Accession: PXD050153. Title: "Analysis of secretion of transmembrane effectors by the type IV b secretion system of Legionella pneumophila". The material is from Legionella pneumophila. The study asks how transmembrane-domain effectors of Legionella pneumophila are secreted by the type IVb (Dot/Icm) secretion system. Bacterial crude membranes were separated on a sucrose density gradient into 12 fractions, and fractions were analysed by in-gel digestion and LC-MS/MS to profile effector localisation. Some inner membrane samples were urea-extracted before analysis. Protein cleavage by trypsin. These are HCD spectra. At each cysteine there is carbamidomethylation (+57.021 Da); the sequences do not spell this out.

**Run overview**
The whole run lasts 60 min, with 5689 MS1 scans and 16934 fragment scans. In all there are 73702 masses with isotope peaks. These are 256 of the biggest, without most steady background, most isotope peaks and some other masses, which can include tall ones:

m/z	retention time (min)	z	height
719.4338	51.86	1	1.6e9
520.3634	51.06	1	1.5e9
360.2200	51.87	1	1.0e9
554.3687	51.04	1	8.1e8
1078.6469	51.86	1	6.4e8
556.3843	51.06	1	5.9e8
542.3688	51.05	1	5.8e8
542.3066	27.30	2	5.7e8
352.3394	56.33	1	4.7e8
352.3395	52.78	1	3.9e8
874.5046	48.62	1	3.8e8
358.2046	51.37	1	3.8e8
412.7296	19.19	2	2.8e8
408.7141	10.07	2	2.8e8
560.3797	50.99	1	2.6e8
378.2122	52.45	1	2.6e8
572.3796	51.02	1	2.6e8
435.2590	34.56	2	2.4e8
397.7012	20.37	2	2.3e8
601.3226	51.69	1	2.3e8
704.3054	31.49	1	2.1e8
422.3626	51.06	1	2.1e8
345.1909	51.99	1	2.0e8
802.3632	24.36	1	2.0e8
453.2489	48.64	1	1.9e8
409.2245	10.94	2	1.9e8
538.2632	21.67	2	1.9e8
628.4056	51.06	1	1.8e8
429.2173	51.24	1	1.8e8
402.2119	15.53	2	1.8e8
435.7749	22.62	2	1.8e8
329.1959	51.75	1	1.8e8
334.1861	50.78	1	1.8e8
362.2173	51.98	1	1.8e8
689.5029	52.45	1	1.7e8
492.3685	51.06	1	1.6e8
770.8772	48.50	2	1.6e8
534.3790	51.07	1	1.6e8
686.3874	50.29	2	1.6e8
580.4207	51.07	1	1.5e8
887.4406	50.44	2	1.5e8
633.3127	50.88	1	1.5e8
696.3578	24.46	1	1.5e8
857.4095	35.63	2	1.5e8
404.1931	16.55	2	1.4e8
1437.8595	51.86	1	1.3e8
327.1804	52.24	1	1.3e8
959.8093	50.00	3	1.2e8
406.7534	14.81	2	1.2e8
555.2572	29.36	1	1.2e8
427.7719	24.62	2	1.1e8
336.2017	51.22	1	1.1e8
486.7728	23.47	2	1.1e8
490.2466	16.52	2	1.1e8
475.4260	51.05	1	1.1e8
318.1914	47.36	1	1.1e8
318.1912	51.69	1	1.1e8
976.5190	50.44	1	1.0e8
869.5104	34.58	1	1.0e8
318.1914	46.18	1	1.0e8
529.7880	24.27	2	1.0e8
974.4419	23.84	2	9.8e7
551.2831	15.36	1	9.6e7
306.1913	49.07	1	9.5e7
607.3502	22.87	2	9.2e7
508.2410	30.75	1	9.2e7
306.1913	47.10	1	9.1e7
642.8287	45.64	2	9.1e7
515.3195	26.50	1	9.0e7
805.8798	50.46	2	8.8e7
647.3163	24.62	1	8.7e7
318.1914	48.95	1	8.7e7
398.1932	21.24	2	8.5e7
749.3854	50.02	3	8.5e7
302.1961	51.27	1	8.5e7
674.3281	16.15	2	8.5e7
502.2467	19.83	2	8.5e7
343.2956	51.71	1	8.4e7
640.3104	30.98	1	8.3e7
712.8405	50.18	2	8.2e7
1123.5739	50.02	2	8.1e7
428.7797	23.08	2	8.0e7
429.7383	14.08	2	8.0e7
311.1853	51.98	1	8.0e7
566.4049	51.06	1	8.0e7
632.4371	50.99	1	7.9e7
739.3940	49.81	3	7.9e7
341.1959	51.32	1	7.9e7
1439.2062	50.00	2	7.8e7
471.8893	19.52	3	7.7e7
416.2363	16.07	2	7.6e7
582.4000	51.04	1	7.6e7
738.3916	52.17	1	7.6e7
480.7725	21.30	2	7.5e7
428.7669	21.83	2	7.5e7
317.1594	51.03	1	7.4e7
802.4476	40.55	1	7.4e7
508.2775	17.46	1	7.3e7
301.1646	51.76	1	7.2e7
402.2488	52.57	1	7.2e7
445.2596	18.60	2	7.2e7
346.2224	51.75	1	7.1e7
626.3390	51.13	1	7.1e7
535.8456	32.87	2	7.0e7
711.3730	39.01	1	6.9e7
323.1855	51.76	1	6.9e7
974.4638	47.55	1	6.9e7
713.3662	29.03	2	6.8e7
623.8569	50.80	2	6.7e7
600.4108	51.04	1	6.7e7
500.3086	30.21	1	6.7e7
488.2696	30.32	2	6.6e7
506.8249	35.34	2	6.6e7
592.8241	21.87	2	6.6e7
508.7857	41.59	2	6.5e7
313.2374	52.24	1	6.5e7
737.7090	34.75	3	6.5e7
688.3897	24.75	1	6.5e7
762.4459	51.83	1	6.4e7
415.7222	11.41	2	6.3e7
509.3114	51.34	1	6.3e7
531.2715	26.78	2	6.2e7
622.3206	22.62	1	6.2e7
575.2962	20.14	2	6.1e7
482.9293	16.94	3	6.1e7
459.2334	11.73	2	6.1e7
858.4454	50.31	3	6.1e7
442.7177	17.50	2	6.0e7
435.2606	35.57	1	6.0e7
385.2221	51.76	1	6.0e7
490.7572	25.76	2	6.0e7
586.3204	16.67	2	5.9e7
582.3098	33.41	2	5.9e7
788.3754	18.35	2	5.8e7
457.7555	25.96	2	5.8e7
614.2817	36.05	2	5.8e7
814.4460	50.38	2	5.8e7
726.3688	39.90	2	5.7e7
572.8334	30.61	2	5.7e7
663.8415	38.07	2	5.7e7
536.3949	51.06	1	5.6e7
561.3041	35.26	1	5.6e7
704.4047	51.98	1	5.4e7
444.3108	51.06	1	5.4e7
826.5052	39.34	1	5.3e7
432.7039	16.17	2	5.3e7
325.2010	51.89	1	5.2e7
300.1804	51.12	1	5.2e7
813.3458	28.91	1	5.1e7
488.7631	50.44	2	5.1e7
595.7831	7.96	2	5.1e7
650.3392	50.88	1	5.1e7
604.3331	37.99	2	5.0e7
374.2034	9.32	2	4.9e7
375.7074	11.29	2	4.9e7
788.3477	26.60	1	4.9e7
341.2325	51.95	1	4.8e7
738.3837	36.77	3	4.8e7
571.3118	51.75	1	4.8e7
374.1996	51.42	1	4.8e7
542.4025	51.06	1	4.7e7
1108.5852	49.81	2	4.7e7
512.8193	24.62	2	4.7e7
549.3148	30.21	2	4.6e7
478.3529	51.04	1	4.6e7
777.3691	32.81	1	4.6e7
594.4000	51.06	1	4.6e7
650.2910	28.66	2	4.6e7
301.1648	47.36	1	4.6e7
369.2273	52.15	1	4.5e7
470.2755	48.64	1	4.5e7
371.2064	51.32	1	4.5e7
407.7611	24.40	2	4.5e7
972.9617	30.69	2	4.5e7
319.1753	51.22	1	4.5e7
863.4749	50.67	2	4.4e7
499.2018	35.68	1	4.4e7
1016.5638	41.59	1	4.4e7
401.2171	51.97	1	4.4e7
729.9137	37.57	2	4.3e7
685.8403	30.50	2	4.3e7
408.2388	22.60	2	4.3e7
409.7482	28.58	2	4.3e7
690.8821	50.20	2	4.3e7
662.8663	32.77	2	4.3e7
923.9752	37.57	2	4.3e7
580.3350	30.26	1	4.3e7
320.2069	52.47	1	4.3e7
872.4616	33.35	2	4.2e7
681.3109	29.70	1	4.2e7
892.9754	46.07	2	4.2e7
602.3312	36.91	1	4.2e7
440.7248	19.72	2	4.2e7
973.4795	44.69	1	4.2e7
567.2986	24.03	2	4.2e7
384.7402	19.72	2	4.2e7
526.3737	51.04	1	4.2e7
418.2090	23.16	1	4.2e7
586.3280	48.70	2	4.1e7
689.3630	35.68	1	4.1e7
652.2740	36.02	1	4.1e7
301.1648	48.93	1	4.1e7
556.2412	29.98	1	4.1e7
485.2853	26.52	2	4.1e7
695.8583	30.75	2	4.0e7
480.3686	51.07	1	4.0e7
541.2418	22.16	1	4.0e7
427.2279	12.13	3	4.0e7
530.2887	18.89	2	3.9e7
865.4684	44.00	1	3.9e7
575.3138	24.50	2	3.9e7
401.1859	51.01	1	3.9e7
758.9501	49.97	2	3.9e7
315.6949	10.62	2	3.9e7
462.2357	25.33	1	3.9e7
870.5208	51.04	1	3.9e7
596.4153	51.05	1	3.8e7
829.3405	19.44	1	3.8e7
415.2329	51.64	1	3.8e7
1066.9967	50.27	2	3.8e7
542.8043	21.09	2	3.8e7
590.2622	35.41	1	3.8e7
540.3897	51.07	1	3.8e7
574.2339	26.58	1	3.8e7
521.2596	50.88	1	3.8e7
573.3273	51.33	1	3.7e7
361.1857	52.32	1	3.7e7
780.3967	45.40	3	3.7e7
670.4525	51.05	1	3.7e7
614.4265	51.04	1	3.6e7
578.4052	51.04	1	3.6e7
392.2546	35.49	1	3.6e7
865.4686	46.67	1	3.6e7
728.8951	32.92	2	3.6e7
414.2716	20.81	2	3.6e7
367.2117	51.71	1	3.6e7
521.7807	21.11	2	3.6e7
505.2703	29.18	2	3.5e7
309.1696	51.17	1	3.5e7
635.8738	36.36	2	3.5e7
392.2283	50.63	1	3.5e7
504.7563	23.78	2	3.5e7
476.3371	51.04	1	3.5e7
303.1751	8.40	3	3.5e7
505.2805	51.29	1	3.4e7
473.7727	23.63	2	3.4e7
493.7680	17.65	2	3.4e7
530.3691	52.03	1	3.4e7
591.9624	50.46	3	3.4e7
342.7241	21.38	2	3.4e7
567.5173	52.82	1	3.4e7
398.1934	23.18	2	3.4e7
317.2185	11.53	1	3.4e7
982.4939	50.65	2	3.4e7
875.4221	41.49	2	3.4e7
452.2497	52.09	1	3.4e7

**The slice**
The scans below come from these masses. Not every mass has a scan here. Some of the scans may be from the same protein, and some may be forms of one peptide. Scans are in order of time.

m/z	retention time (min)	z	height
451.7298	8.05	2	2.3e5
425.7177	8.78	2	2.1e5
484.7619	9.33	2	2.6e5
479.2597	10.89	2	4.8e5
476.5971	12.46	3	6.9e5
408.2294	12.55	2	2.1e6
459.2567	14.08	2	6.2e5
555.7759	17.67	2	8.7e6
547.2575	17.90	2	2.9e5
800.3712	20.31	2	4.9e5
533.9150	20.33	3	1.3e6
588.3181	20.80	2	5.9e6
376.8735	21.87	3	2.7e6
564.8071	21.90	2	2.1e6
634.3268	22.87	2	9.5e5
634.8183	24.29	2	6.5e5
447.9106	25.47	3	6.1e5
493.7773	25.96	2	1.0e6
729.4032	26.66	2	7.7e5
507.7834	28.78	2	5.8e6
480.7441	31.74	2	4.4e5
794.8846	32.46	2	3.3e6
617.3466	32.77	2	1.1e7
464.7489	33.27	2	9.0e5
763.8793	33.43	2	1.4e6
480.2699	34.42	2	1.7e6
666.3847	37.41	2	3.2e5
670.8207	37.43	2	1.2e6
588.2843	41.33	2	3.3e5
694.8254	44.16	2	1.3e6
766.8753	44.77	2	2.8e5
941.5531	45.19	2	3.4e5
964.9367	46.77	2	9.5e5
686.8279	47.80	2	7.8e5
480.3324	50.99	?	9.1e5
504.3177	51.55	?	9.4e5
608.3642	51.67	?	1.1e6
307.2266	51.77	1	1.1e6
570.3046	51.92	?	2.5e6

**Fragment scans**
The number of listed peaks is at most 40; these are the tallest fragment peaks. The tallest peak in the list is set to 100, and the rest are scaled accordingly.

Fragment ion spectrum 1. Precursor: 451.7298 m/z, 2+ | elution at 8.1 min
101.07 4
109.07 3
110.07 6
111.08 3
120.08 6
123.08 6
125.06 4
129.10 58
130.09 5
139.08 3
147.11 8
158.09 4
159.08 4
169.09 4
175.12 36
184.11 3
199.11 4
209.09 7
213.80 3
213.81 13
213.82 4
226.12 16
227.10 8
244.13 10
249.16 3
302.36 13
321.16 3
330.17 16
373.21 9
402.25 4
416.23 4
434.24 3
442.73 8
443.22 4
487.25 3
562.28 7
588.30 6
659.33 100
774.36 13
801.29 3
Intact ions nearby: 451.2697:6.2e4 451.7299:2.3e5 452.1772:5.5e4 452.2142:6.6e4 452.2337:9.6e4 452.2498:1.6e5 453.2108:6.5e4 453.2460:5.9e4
First choice: KDPCNLR
ID confidence: 0.99
Fragment ions:
y_1-NH3	158.09
y_1	175.12
b_2-H2O	226.12
b_2-NH3	227.10
b_2	244.13
y_5++	330.17
y_3	402.25
prec-H2O++	442.73
prec-NH3++	443.22
y_4	562.28
y_5	659.33
y_6	774.36

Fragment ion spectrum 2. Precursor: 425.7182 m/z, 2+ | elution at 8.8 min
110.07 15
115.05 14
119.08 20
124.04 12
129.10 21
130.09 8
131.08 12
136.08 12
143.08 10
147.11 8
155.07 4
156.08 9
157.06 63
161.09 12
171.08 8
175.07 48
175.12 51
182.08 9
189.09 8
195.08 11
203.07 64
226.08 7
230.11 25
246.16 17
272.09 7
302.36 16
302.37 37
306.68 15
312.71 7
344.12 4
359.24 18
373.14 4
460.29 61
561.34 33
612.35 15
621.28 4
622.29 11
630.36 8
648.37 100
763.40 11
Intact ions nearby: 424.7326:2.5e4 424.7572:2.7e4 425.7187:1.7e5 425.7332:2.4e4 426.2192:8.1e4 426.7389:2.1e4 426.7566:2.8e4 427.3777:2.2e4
First choice: SDSTTIAR
ID confidence: 0.99
Fragment ions:
internal-ST-CO	161.09
internal-ST-H2O	171.08
a_2	175.07
y_1	175.12
internal-ST	189.09
b_2	203.07
y_2	246.16
b_3-H2O	272.09
y_3	359.24
b_4-H2O	373.14
y_4	460.29
y_5	561.34
y_6-H2O	630.36
y_6	648.37
y_7	763.40

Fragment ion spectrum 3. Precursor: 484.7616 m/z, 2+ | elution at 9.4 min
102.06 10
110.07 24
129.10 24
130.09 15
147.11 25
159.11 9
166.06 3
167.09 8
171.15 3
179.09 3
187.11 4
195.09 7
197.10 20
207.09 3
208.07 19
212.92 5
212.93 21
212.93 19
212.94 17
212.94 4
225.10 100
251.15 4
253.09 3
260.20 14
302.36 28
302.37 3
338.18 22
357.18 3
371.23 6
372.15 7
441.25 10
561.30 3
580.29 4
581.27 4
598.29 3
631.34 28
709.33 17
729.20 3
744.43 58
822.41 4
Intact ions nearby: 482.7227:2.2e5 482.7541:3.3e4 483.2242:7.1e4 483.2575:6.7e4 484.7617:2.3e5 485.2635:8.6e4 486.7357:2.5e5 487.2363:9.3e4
First choice: no reliable match

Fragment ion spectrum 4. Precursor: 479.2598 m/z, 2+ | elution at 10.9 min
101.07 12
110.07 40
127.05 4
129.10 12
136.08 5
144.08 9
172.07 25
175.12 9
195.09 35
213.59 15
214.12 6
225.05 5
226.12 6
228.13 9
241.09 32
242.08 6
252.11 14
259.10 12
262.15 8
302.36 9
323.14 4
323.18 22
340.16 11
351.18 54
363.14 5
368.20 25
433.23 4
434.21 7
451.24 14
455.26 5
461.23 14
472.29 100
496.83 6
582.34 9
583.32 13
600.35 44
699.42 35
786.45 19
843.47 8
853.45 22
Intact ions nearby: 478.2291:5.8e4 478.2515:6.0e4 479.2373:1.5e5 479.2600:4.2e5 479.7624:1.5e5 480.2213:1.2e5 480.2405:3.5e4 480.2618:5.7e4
First choice: NGSVQPISR
ID confidence: 0.99
Fragment ions:
imm Q	101.07
a_2	144.08
b_2	172.07
y_1	175.12
internal-QP	226.12
y_4-NH3++	228.13
b_3-H2O	241.09
b_3-NH3	242.08
b_3	259.10
y_2	262.15
b_4-H2O	340.16
y_4-NH3	455.26
y_4	472.29
y_5-H2O	582.34
y_5-NH3	583.32
y_5	600.35
y_6	699.42
y_7	786.45
y_8	843.47

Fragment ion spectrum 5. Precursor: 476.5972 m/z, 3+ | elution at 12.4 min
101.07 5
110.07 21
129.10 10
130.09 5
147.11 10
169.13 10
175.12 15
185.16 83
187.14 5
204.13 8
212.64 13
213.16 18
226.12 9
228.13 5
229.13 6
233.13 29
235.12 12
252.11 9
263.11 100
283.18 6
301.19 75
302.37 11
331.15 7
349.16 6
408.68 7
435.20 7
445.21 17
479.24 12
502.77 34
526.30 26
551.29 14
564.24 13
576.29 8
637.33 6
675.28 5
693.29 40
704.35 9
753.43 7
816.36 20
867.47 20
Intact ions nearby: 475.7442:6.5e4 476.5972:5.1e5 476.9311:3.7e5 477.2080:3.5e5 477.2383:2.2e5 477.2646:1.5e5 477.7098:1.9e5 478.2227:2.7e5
First choice: VINPHNVQPQPGK
ID confidence: 0.99
Fragment ions:
imm Q	101.07
imm H	110.07
y_1-H2O	129.10
y_1-NH3	130.09
y_1	147.11
a_2	185.16
y_2	204.13
b_2	213.16
internal-QP	226.12
internal-IN	228.13
internal-PH	235.12
internal-HN	252.11
y_3-H2O	283.18
y_3	301.19
internal-NPH	349.16
internal-HNVQ	479.24
y_9++	502.77
y_5	526.30
y_10++	551.29
internal-PHNVQ	576.29
y_6-NH3	637.33
y_7	753.43
y_8	867.47

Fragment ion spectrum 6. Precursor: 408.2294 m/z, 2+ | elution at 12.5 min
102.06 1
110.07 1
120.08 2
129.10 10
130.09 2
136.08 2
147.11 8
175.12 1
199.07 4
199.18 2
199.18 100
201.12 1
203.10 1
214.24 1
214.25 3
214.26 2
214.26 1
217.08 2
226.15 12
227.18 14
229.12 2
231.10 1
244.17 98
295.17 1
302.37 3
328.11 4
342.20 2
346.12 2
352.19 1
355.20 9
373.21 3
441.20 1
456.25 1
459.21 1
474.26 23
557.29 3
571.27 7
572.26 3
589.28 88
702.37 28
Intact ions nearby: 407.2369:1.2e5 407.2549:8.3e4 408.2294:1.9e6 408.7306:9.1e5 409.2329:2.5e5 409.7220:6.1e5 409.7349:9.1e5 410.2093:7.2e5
First choice: LIDTEPK
ID confidence: 0.99
Fragment ions:
imm E	102.06
y_1-H2O	129.10
y_1-NH3	130.09
y_1	147.11
internal-DT-H2O	199.07
a_2	199.18
internal-TE-CO	203.10
internal-DT	217.08
y_2-H2O	226.15
b_2	227.18
y_4-NH3++	229.12
internal-TE	231.10
y_2	244.17
internal-DTE-H2O	328.11
b_3	342.20
internal-DTE	346.12
y_3-H2O	355.20
y_3	373.21
y_4-H2O	456.25
internal-IDTE	459.21
y_4	474.26
y_5-H2O	571.27
y_5-NH3	572.26
y_5	589.28
y_6	702.37

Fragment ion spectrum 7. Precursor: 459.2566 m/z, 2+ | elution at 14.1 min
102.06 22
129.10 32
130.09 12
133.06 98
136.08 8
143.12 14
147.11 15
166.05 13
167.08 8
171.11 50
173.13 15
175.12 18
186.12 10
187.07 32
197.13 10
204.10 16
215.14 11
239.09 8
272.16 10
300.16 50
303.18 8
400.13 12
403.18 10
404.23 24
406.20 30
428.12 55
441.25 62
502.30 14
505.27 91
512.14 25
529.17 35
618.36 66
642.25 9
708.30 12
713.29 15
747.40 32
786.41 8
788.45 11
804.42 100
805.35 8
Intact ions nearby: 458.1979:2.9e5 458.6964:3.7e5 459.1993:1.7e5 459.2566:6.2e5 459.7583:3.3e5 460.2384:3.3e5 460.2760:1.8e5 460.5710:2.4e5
First choice: LGEITTQR
ID confidence: 0.99
Fragment ions:
imm E	102.06
a_2	143.12
b_2	171.11
y_1	175.12
internal-GE	187.07
internal-IT-H2O	197.13
internal-IT	215.14
a_3	272.16
b_3	300.16
y_2	303.18
y_3	404.23
y_4	505.27
y_5	618.36
y_6	747.40
y_7-H2O	786.41
y_7	804.42

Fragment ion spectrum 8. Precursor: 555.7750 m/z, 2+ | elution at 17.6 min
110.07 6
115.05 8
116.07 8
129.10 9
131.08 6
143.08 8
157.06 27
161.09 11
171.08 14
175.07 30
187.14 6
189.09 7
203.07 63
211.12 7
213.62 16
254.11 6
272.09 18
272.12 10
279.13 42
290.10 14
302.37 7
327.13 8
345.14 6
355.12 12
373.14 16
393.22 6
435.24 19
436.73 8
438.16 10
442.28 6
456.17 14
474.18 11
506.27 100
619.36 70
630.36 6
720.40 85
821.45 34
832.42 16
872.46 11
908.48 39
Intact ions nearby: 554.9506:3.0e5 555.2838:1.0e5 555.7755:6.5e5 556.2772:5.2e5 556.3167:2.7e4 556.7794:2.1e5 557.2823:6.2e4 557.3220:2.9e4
Compared with scan 2, the neutral mass is about 260.11 Da heavier. The peaks in common include scan 2's b_2. Shifted by that mass: that scan's y_1 to 435.24 (y_3 here), y_2 to 506.27 (y_4 here), y_3 to 619.36 (y_5 here), y_4 to 720.40 (y_6 here), y_5 to 821.45 (y_7 here).
First choice: SDSTTIARPY
ID confidence: 0.99
Fragment ions:
internal-ST-CO	161.09
internal-ST-H2O	171.08
a_2	175.07
internal-ST	189.09
b_2	203.07
b_3-H2O	272.09
y_2	279.13
b_3	290.10
b_4-H2O	373.14
y_3	435.24
internal-TIAR	442.28
b_5-H2O	474.18
y_4	506.27
y_5	619.36
y_6	720.40
y_7	821.45
b_8	832.42
y_8	908.48

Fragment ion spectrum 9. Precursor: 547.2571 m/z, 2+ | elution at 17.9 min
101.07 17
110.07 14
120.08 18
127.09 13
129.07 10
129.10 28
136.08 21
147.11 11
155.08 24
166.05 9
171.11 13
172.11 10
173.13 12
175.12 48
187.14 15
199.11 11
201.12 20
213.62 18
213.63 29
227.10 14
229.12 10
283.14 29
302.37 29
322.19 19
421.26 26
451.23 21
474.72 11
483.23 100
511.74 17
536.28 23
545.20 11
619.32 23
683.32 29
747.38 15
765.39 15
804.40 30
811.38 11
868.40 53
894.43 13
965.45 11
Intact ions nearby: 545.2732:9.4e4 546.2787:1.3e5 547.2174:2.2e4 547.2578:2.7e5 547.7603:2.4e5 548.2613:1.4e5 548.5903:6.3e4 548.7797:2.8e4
First choice: AGPGQM(ox)DVFR
ID confidence: 0.99
Fragment ions:
a_2	101.07
imm F	120.08
internal-GP-CO	127.09
b_2	129.07
internal-GP	155.08
y_1	175.12
b_4	283.14
y_2	322.19
y_3	421.26
y_8-CH4SO++	451.23
y_8-NH3++	474.72
y_8++	483.23
y_9++	511.74
y_4	536.28
internal-PGQM(ox)D	545.20
y_5-CH4SO	619.32
y_5	683.32
y_6-CH4SO	747.38
y_7-CH4SO	804.40
y_6	811.38
y_7	868.40
y_8	965.45

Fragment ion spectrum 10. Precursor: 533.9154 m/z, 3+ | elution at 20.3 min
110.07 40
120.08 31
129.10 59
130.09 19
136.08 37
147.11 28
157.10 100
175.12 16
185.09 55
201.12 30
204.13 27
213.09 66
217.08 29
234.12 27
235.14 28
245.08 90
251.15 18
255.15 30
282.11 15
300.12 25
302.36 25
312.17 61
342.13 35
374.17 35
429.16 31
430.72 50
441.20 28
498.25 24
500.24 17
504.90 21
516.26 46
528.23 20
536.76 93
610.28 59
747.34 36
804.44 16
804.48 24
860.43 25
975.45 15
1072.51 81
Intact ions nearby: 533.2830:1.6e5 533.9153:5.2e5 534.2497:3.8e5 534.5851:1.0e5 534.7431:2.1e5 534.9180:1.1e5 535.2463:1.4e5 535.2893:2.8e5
First choice: SPDEVPDLHDQYGK
ID confidence: 0.99
Fragment ions:
imm H	110.07
y_1-H2O	129.10
y_1-NH3	130.09
imm Y	136.08
y_1	147.11
a_2	157.10
b_2	185.09
y_2	204.13
internal-PD	213.09
internal-DE-CO	217.08
internal-DE	245.08
internal-LH	251.15
b_3-H2O	282.11
b_3	300.12
internal-PDE	342.13
y_6++	374.17
b_4	429.16
y_7++	430.72
internal-PDEV	441.20
a_5	500.24
y_13+++	504.90
b_5	528.23
y_9++	536.76
y_5	610.28
y_6	747.34
y_7	860.43
y_8	975.45
y_9	1072.51

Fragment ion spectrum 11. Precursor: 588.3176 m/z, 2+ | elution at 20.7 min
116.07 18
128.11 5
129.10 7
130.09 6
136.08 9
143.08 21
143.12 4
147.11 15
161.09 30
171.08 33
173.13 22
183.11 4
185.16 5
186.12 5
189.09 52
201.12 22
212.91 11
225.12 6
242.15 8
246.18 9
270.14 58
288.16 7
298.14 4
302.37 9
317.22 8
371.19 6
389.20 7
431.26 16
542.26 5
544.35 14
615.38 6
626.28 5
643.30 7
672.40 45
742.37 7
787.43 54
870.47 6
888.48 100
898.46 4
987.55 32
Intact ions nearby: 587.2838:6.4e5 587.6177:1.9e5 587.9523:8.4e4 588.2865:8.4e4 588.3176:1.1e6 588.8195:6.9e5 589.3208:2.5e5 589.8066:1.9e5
First choice: STVTDGALNAVK
ID confidence: 0.99
Fragment ions:
y_1-H2O	129.10
y_1-NH3	130.09
y_1	147.11
a_2	161.09
b_2-H2O	171.08
internal-TV-CO	173.13
internal-TV-H2O	183.11
b_2	189.09
internal-TV	201.12
internal-GAL	242.15
y_2	246.18
b_3-H2O	270.14
b_3	288.16
y_3	317.22
b_4-H2O	371.19
b_4	389.20
y_4	431.26
y_5	544.35
y_6	615.38
y_7	672.40
y_8	787.43
y_9-H2O	870.47
y_9	888.48
y_10	987.55

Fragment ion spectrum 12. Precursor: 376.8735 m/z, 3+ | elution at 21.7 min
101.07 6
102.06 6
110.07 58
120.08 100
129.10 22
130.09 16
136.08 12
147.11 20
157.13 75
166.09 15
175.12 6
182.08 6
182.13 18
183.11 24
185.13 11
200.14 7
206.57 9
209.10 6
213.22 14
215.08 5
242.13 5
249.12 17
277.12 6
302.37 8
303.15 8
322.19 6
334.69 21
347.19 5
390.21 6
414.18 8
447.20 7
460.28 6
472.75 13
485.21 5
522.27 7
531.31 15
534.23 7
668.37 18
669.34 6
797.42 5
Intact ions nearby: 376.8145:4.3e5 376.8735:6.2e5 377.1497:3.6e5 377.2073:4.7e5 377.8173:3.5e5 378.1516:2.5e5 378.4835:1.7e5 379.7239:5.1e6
First choice: AIFEHALAEK
ID confidence: 0.99
Fragment ions:
imm E	102.06
imm H	110.07
imm F	120.08
y_1-H2O	129.10
y_1-NH3	130.09
y_1	147.11
a_2	157.13
b_2	185.13
internal-HA	209.10
internal-FE-CO	249.12
internal-FE	277.12
internal-HAL	322.19
y_6++	334.69
y_3	347.19
y_7-H2O++	390.21
internal-FEH	414.18
y_4	460.28
y_8++	472.75
internal-FEHA	485.21
y_5	531.31
y_6	668.37
b_6	669.34
y_7	797.42

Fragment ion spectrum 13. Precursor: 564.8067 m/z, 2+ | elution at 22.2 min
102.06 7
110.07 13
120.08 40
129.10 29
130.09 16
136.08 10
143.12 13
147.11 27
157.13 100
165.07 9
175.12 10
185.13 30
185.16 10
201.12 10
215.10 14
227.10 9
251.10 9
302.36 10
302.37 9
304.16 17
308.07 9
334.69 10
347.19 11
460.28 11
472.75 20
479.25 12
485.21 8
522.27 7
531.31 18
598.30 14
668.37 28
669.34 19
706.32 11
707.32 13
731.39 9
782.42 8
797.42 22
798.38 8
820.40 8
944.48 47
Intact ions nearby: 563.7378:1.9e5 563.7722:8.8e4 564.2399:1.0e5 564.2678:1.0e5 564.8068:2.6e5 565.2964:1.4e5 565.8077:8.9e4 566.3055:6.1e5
Same neutral mass as scan 12, in a different charge state. Recurring here: that scan's y_1, y_3, y_4, y_5, y_6, y_6++, y_7 and y_8++.
First choice: AIFEHALAEK
ID confidence: 0.99
Fragment ions:
imm E	102.06
imm H	110.07
imm F	120.08
y_1-H2O	129.10
y_1-NH3	130.09
y_1	147.11
a_2	157.13
b_2	185.13
y_6++	334.69
y_3	347.19
y_4	460.28
y_8++	472.75
internal-FEHA	485.21
y_5	531.31
b_5	598.30
y_6	668.37
b_6	669.34
b_7	782.42
y_7	797.42
y_8	944.48

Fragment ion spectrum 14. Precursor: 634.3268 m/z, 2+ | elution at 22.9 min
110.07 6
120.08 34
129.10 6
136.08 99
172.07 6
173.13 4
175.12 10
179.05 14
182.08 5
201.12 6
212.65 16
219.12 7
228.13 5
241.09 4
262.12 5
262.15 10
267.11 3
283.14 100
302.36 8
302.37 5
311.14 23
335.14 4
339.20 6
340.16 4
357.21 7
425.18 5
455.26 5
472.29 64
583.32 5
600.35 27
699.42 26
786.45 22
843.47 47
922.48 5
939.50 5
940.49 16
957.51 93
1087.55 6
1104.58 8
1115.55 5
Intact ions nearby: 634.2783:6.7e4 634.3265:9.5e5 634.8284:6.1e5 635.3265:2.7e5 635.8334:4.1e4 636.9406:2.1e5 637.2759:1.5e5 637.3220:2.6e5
Compared with scan 4, this peptide measures about 310.13 Da heavier. Shared peaks include scan 4's y_1, y_2, y_4, y_5, y_6, y_7 and y_8.
First choice: YFNGSVQPISR
ID confidence: 0.99
Fragment ions:
imm F	120.08
imm Y	136.08
internal-NG	172.07
internal-IS-CO	173.13
y_1	175.12
internal-IS	201.12
internal-VQ	228.13
internal-FN	262.12
y_2	262.15
a_2	283.14
b_2	311.14
internal-QPI	339.20
b_3	425.18
y_4-NH3	455.26
y_4	472.29
y_5-NH3	583.32
y_5	600.35
y_6	699.42
y_7	786.45
y_8	843.47
y_9-H2O	939.50
y_9-NH3	940.49
y_9	957.51
y_10-NH3	1087.55
y_10	1104.58

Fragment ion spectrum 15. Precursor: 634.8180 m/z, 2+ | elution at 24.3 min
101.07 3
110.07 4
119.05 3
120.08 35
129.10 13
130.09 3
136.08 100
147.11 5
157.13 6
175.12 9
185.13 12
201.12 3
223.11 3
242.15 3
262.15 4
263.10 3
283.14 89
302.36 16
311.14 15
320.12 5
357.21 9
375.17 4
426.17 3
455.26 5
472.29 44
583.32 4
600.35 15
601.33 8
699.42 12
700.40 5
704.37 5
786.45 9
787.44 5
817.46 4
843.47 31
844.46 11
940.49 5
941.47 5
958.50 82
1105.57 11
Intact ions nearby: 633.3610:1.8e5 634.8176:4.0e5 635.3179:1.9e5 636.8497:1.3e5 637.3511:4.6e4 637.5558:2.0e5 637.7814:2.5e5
Compared with scan 14, the neutral mass is about 0.98 Da heavier. Recurring here: scan 14's b_2, y_1, y_2, y_4, y_5, y_6, y_7 and y_8. Moved by the same mass: scan 14's b_3 to 426.17, y_9 to 958.50, y_10 to 1105.57.
First choice: YFN(deam)GSVQPISR
ID confidence: 0.99
Fragment ions:
imm Q	101.07
imm F	120.08
imm Y	136.08
y_1	175.12
internal-IS	201.12
y_2	262.15
internal-FN(deam)	263.10
a_2	283.14
b_2	311.14
internal-FN(deam)G	320.12
b_3	426.17
y_4-NH3	455.26
y_4	472.29
y_5-NH3	583.32
y_5	600.35
y_6	699.42
y_7	786.45
y_8	843.47
y_9-H2O	940.49
y_9-NH3	941.47
y_9	958.50
y_10	1105.57

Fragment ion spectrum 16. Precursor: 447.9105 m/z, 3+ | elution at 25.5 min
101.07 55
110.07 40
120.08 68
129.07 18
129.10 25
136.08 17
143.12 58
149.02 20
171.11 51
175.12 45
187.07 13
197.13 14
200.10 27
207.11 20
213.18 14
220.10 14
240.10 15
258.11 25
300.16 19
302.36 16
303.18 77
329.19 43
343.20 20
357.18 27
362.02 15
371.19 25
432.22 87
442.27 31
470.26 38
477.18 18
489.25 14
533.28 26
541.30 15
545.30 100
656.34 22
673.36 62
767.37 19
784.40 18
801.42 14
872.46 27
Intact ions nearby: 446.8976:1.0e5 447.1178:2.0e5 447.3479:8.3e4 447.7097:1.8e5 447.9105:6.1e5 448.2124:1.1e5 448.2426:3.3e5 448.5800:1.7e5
First choice: unknown

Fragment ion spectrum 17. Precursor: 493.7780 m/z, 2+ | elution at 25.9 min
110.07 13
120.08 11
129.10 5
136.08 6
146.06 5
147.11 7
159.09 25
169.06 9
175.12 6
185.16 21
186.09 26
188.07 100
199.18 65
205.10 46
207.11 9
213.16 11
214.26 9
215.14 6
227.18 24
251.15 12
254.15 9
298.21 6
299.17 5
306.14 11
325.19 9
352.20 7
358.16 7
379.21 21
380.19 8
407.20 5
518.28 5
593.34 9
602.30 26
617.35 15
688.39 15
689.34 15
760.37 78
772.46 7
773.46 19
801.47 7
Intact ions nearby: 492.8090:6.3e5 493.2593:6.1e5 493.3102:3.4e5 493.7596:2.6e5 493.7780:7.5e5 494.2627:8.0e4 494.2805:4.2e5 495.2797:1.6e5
First choice: LIASPGSWR
ID confidence: 0.90
Fragment ions:
imm W	159.09
y_1	175.12
a_2	199.18
b_2	227.18
b_3	298.21
y_5	602.30
y_6	689.34
y_7	760.37

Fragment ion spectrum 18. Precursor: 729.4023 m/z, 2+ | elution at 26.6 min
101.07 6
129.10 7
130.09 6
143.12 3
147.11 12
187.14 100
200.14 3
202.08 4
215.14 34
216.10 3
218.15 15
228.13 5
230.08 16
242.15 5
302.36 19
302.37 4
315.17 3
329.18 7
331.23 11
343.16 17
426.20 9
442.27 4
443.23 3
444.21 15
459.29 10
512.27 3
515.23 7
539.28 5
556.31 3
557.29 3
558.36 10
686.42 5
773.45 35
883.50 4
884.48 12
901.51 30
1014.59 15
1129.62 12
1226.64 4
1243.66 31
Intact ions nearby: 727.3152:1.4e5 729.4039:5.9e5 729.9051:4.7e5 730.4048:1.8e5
First choice: none found

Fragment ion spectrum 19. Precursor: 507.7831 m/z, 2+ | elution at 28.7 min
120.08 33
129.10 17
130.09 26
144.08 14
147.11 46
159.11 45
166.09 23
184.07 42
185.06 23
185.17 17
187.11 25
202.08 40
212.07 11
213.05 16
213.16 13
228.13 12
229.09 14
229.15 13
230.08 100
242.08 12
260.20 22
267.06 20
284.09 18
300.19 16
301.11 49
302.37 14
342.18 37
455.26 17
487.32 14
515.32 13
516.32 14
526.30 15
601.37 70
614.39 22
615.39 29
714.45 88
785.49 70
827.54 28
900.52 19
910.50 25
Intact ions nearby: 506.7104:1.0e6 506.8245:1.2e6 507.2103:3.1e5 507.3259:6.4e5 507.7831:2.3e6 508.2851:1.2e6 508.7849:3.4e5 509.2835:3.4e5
First choice: NDALNNLIK
ID confidence: 0.99
Fragment ions:
y_1-H2O	129.10
y_1-NH3	130.09
y_1	147.11
a_2	202.08
b_2-H2O	212.07
b_2-NH3	213.05
internal-LN	228.13
internal-NN	229.09
b_2	230.08
y_2	260.20
b_3-NH3	284.09
b_3	301.11
internal-LNN	342.18
internal-LNNL	455.26
y_4	487.32
y_5	601.37
y_6	714.45
y_7	785.49
y_8	900.52

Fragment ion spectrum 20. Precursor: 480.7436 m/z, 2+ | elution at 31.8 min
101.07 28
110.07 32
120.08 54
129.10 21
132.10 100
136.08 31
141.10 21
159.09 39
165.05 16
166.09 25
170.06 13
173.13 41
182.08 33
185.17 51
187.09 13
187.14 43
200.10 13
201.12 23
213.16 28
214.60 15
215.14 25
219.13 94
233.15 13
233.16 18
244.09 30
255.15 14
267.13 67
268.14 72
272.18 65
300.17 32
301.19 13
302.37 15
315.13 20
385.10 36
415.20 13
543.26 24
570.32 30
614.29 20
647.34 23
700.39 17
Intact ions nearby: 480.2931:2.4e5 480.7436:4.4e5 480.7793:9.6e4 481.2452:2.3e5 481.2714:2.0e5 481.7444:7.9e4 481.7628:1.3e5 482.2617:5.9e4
First choice: WIDQAQSL
ID confidence: 0.99
Fragment ions:
imm Q	101.07
y_1	132.10
imm W	159.09
y_2-H2O	201.12
y_2	219.13
a_2	272.18
b_2	300.17
internal-DQA	315.13
b_3	415.20
b_4	543.26
b_5	614.29

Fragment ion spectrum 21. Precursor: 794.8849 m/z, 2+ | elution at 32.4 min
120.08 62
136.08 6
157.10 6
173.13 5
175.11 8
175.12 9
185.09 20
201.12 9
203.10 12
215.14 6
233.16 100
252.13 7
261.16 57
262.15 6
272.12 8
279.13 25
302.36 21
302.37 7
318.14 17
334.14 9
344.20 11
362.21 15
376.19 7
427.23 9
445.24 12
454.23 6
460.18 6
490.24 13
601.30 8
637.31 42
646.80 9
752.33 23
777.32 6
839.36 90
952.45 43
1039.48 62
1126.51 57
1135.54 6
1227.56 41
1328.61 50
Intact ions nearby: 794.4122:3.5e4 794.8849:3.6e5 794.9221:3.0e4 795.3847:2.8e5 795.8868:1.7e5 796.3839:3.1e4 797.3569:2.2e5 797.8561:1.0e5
First choice: FLTTSSLSDFNNSR
ID confidence: 0.99
Fragment ions:
imm F	120.08
internal-SL-CO	173.13
internal-TT-CO	175.11
y_1	175.12
internal-TT-H2O	185.09
internal-SL	201.12
internal-TT	203.10
internal-LT	215.14
a_2	233.16
b_2	261.16
y_2	262.15
b_3-H2O	344.20
b_3	362.21
y_3	376.19
b_4-H2O	445.24
y_4	490.24
y_5	637.31
y_6	752.33
y_7	839.36
y_9	1039.48
y_10	1126.51
y_11	1227.56
y_12	1328.61

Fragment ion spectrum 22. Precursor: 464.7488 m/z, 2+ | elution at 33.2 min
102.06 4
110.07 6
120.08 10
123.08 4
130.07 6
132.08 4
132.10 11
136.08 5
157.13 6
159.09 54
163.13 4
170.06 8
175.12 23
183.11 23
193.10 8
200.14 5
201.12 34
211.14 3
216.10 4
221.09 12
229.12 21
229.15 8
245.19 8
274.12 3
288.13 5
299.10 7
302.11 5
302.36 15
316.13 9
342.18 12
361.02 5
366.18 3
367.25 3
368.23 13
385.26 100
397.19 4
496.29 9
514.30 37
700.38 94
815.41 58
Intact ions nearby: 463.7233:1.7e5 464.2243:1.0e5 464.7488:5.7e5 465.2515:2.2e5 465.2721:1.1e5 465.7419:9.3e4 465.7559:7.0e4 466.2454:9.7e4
First choice: LDWEPLR
ID confidence: 0.99
Fragment ions:
imm E	102.06
imm W	159.09
y_1	175.12
a_2	201.12
internal-PL	211.14
b_2	229.12
internal-DW-CO	274.12
internal-WE-CO	288.13
internal-DW	302.11
internal-WE	316.13
y_5-NH3++	342.18
y_3-H2O	367.25
y_3-NH3	368.23
y_3	385.26
b_3-H2O	397.19
y_4-H2O	496.29
y_4	514.30
y_5	700.38
y_6	815.41

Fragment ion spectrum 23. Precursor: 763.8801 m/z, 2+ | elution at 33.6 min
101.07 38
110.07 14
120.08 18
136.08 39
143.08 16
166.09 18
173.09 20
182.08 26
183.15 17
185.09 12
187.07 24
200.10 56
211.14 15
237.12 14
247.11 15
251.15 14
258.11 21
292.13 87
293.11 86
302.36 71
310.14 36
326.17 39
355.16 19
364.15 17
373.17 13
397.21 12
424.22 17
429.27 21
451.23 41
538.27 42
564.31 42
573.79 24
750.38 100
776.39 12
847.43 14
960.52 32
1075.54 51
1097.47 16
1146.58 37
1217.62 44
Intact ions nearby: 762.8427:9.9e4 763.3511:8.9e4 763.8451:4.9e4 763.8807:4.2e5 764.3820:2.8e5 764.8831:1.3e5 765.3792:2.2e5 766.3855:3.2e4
First choice: AEIHIGEPIDAAQY
ID confidence: 0.99
Fragment ions:
imm Q	101.07
imm H	110.07
imm Y	136.08
internal-AA	143.08
a_2	173.09
y_1	182.08
internal-PI-CO	183.15
internal-GE	187.07
internal-AQ	200.10
internal-PI	211.14
internal-IH	251.15
internal-DAA	258.11
y_2-H2O	292.13
y_2-NH3	293.11
y_2	310.14
internal-PID	326.17
y_3-NH3	364.15
internal-IGEP	397.21
b_8++	424.22
b_4	451.23
b_10++	538.27
b_5	564.31
b_11++	573.79
b_7	750.38
b_8	847.43
b_9	960.52
b_10	1075.54
b_11	1146.58
b_12	1217.62

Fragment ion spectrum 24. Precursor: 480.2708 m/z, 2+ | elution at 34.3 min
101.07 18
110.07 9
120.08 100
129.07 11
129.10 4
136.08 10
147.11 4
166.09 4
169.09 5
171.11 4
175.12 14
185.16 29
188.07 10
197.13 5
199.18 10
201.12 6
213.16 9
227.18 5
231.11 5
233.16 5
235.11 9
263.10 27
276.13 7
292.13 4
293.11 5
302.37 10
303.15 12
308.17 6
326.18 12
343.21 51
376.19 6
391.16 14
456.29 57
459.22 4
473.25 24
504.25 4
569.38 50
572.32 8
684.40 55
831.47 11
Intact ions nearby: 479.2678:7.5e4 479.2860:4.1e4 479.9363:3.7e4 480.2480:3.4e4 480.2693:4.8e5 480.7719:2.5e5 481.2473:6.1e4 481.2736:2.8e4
First choice: GAFDILPAR
ID confidence: 0.99
Fragment ions:
a_2	101.07
imm F	120.08
b_2	129.07
y_1	175.12
internal-IL-CO	199.18
internal-IL	227.18
internal-FD-CO	235.11
internal-FD	263.10
b_3	276.13
y_3-NH3	326.18
y_3	343.21
internal-FDI	376.19
b_4	391.16
y_4	456.29
b_5	504.25
y_5	569.38
y_6	684.40
y_7	831.47

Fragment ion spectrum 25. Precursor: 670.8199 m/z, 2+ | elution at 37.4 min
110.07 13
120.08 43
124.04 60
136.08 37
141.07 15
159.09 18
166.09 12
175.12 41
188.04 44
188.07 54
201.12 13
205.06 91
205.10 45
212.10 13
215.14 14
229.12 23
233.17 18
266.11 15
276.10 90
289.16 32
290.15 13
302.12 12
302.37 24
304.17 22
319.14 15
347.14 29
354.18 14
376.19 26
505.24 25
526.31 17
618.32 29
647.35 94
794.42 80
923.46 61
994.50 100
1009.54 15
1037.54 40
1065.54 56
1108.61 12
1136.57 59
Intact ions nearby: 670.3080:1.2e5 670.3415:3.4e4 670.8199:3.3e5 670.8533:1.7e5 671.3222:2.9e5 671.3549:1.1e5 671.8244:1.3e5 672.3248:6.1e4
First choice: GM(ox)AAAEFPFIDR
ID confidence: 0.99
Fragment ions:
imm F	120.08
b_2-CH4SO	141.07
y_1	175.12
internal-ID-CO	201.12
b_2	205.06
b_3-CH4SO	212.10
internal-ID	229.12
b_3	276.10
y_2	290.15
a_4	319.14
b_4	347.14
b_5-CH4SO	354.18
internal-FID	376.19
y_5	647.35
y_6	794.42
y_7	923.46
y_8	994.50
y_9	1065.54
y_10	1136.57

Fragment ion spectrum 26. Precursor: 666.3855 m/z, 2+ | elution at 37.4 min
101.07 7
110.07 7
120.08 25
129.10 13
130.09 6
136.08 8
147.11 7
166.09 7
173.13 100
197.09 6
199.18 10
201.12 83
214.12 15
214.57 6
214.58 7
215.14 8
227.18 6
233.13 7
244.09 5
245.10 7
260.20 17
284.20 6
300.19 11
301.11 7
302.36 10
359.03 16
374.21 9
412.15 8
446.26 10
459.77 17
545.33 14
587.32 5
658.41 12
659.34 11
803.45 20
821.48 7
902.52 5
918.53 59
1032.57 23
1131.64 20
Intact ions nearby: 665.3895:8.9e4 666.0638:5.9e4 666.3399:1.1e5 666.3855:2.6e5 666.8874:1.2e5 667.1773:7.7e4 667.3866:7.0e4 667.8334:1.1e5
First choice: TVVNPYLVADLK
ID confidence: 0.99
Fragment ions:
y_1-H2O	129.10
y_1-NH3	130.09
imm Y	136.08
y_1	147.11
a_2	173.13
b_2	201.12
internal-VN	214.12
y_2	260.20
internal-LVA	284.20
b_3	300.19
internal-PYL	374.21
y_4	446.26
y_8++	459.77
y_5	545.33
y_6	658.41
internal-PYLVAD	659.34
y_7	821.48
y_8	918.53
y_9	1032.57
y_10	1131.64

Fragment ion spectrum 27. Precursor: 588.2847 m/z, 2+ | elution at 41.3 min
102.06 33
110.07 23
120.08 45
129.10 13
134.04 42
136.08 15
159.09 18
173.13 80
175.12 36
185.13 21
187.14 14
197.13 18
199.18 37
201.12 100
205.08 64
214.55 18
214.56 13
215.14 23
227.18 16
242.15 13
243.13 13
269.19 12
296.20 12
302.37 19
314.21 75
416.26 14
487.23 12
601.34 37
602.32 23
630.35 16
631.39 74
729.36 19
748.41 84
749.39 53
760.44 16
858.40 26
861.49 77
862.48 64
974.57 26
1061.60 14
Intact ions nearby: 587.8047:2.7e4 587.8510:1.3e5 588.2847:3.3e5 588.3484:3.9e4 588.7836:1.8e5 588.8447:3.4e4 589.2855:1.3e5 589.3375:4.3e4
First choice: WAASALEEIAD
ID confidence: 0.90
Fragment ions:
imm E	102.06
y_1	134.04
imm W	159.09
y_2	205.08
b_5	487.23
b_7	729.36
b_8	858.40

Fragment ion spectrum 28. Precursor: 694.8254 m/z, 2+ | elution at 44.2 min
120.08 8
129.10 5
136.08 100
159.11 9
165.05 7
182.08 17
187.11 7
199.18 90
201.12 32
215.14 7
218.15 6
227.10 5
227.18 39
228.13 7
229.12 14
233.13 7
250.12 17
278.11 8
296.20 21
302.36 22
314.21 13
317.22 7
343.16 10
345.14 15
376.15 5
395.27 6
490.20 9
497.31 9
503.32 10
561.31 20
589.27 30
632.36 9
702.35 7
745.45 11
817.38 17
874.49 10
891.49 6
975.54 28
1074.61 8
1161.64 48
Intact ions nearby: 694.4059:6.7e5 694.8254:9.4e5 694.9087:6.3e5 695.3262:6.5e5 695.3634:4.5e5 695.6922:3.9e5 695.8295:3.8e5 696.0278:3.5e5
First choice: M(ox)LDNVIDINYY
ID confidence: 0.99
Fragment ions:
imm Y	136.08
y_1	182.08
a_2	233.13
internal-LDN	343.16
y_2	345.14
b_3	376.15
b_4	490.20
b_5	589.27
b_6	702.35
b_7	817.38

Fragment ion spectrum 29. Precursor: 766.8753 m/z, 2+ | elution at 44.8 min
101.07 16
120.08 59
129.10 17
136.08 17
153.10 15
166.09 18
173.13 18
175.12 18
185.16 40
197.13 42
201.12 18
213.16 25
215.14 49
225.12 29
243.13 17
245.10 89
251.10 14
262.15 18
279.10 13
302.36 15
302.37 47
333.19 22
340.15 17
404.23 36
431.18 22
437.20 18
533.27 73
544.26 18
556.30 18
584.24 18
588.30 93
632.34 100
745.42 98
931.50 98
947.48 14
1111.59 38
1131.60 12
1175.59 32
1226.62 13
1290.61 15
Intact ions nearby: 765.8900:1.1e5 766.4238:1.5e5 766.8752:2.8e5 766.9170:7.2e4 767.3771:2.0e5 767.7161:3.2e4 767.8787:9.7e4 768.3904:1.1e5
First choice: EIDPM(ox)WLVEAASR
ID confidence: 0.99
Fragment ions:
y_1	175.12
internal-LV-CO	185.16
internal-LV	213.16
a_2	215.14
b_2-H2O	225.12
b_2	243.13
internal-PM(ox)	245.10
y_2	262.15
y_3	333.19
b_3-H2O	340.15
y_4	404.23
internal-PM(ox)W	431.18
b_4-H2O	437.20
y_5	533.27
internal-PM(ox)WL	544.26
y_10-CH4SO++	556.30
b_5-H2O	584.24
y_10++	588.30
y_6	632.34
y_7	745.42
y_8	931.50
y_10-CH4SO	1111.59
y_10	1175.59
y_11-CH4SO	1226.62
y_11	1290.61

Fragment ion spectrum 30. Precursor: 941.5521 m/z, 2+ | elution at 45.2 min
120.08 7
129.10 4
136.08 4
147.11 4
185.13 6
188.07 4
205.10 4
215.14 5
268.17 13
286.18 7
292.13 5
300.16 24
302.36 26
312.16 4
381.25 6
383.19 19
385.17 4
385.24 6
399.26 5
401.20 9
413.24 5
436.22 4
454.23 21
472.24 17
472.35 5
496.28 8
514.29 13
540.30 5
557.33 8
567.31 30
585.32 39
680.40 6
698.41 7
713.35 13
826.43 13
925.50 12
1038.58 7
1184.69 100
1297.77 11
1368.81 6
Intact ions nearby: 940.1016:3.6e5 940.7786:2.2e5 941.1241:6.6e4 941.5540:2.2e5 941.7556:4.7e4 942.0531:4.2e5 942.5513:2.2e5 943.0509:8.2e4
First choice: LADLTAIPTGETNIIVLK
ID confidence: 0.90
Fragment ions:
y_1-H2O	129.10
y_1	147.11
b_2	185.13
internal-LT	215.14
internal-LTA-H2O	268.17
internal-LTA	286.18
b_3	300.16
internal-PTGE	385.17
a_4	385.24
internal-LTAI	399.26
internal-ADLT	401.20
b_4	413.24
y_4	472.35
b_5-H2O	496.28
b_5	514.29
a_6	557.33
b_6-H2O	567.31
b_6	585.32
b_7-H2O	680.40
b_7	698.41
y_11	1184.69
y_12	1297.77
y_13	1368.81

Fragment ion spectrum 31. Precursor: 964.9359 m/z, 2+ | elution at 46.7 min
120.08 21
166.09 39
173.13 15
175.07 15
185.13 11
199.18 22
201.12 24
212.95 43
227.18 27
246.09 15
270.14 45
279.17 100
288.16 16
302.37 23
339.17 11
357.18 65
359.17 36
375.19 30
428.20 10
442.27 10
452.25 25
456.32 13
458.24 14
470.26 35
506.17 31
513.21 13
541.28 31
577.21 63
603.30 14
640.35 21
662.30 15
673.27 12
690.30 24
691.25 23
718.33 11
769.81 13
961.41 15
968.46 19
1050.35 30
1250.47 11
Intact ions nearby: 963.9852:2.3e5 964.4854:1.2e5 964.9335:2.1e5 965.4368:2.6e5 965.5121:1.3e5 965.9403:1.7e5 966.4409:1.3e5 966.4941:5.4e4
First choice: unknown

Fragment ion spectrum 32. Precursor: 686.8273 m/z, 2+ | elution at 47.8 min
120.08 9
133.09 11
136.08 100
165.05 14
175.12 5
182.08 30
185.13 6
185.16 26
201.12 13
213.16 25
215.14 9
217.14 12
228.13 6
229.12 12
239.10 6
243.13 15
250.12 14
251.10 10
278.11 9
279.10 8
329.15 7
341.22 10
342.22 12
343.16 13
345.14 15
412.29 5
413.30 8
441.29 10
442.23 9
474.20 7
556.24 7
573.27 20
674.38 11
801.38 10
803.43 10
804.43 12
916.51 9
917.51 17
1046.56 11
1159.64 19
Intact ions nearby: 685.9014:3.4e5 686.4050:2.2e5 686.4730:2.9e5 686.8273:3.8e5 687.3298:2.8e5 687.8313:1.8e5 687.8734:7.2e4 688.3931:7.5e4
Against scan 28, this peptide measures about 16.00 Da lighter. Recurring here: scan 28's y_1 and y_2. Moved by the same mass: that scan's b_4 to 474.20, b_5 to 573.27, b_7 to 801.38.
First choice: MLDNVIDINYY
ID confidence: 0.99
Fragment ions:
imm Y	136.08
y_1	182.08
a_2	217.14
internal-DNV	329.15
internal-LDN	343.16
y_2	345.14
internal-LDNV	442.23
b_4	474.20
b_5-NH3	556.24
b_5	573.27
b_7	801.38

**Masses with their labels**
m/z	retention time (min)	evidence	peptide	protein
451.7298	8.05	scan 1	KDPCNLR	Ribonucleoside-diphosphate reductase (A0A129JNG0)
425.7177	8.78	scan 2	SDSTTIAR	atpH
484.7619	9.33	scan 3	not assigned	-
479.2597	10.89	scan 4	NGSVQPISR	Ribonucleoside-diphosphate reductase (A0A129JNG0)
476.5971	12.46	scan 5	VINPHNVQPQPGK	1-acyl-sn-glycerol-3-phosphate acyltransferase (A0A2S6F637)
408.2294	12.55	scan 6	LIDTEPK	Ribonucleoside-diphosphate reductase (A0A129JNG0)
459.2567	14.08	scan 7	LGEITTQR	Uncharacterized protein (A0AAN5KRQ0)
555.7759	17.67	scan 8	SDSTTIARPY	atpH
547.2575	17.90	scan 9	AGPGQM(ox)DVFR	Alpha/beta hydrolase (A0AAN5PKK8)
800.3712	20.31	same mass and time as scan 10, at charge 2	SPDEVPDLHDQYGK	Ribonucleoside-diphosphate reductase (A0A129JNG0)
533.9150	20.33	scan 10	SPDEVPDLHDQYGK	Ribonucleoside-diphosphate reductase (A0A129JNG0)
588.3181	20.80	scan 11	STVTDGALNAVK	Ribonucleoside-diphosphate reductase (A0A129JNG0)
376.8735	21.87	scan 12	AIFEHALAEK	atpH
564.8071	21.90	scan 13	AIFEHALAEK	atpH
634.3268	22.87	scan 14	YFNGSVQPISR	Ribonucleoside-diphosphate reductase (A0A129JNG0)
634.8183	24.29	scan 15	YFN(deam)GSVQPISR	Ribonucleoside-diphosphate reductase (A0A129JNG0)
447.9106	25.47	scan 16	not assigned	-
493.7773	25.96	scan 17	LIASPGSWR	dotN
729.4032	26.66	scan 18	not assigned	-
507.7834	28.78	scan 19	NDALNNLIK	atpH
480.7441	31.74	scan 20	WIDQAQSL	Ribonucleoside-diphosphate reductase (A0A129JNG0)
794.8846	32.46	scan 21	FLTTSSLSDFNNSR	Outer membrane beta-barrel protein (A0A2S6F1G0)
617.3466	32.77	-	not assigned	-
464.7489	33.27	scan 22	LDWEPLR	Ribonucleoside-diphosphate reductase (A0A129JNG0)
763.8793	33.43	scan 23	AEIHIGEPIDAAQY	1-acyl-sn-glycerol-3-phosphate acyltransferase (A0A2S6F637)
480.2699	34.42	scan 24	GAFDILPAR	1-acyl-sn-glycerol-3-phosphate acyltransferase (A0A2S6F637)
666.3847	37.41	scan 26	TVVNPYLVADLK	Ribonucleoside-diphosphate reductase (A0A129JNG0)
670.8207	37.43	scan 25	GM(ox)AAAEFPFIDR	1-acyl-sn-glycerol-3-phosphate acyltransferase (A0A2S6F637)
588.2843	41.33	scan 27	WAASALEEIAD	dotN
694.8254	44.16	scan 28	M(ox)LDNVIDINYY	Ribonucleoside-diphosphate reductase (A0A129JNG0)
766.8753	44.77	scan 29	EIDPM(ox)WLVEAASR	Ribonucleoside-diphosphate reductase (A0A129JNG0)
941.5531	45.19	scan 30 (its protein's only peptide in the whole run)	LADLTAIPTGETNIIVLK	Peptide MFS transporter (A0AAN5R537) (rests on one peptide)
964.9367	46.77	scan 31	not assigned	-
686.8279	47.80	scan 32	MLDNVIDINYY	Ribonucleoside-diphosphate reductase (A0A129JNG0)
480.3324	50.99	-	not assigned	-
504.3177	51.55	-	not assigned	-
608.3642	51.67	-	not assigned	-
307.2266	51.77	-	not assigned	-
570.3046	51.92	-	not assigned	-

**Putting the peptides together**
- Scans 1, 4, 6, 10, 11, 14, 15, 20, 22, 26, 28, 29 and 32: 11 peptides of Ribonucleoside-diphosphate reductase (JBJ86_08090, A0A129JNG0). These scans cover residues 499-512, 560-566, 627-637, 741-747, 797-808, 823-833, 847-859, 863-870 and 911-929 of its 942 residues.
- Scans 2, 8, 12, 13 and 19: 4 peptides of ATP synthase subunit delta (atpH, Q5ZR98). These scans cover residues 2-11, 14-23 and 73-81 of its 180 residues.
- Scans 5, 23, 24 and 25: 4 peptides of 1-acyl-sn-glycerol-3-phosphate acyltransferase (C3928_03415, A0A2S6F637). These scans cover residues 75-87, 130-141, 203-211 and 221-234 of its 257 residues.
- Scans 17 and 27: 2 peptides of Type 4 apparatus protein DotN (dotN, Q5ZYB7). These scans cover residues 18-26 and 204-214 of its 214 residues.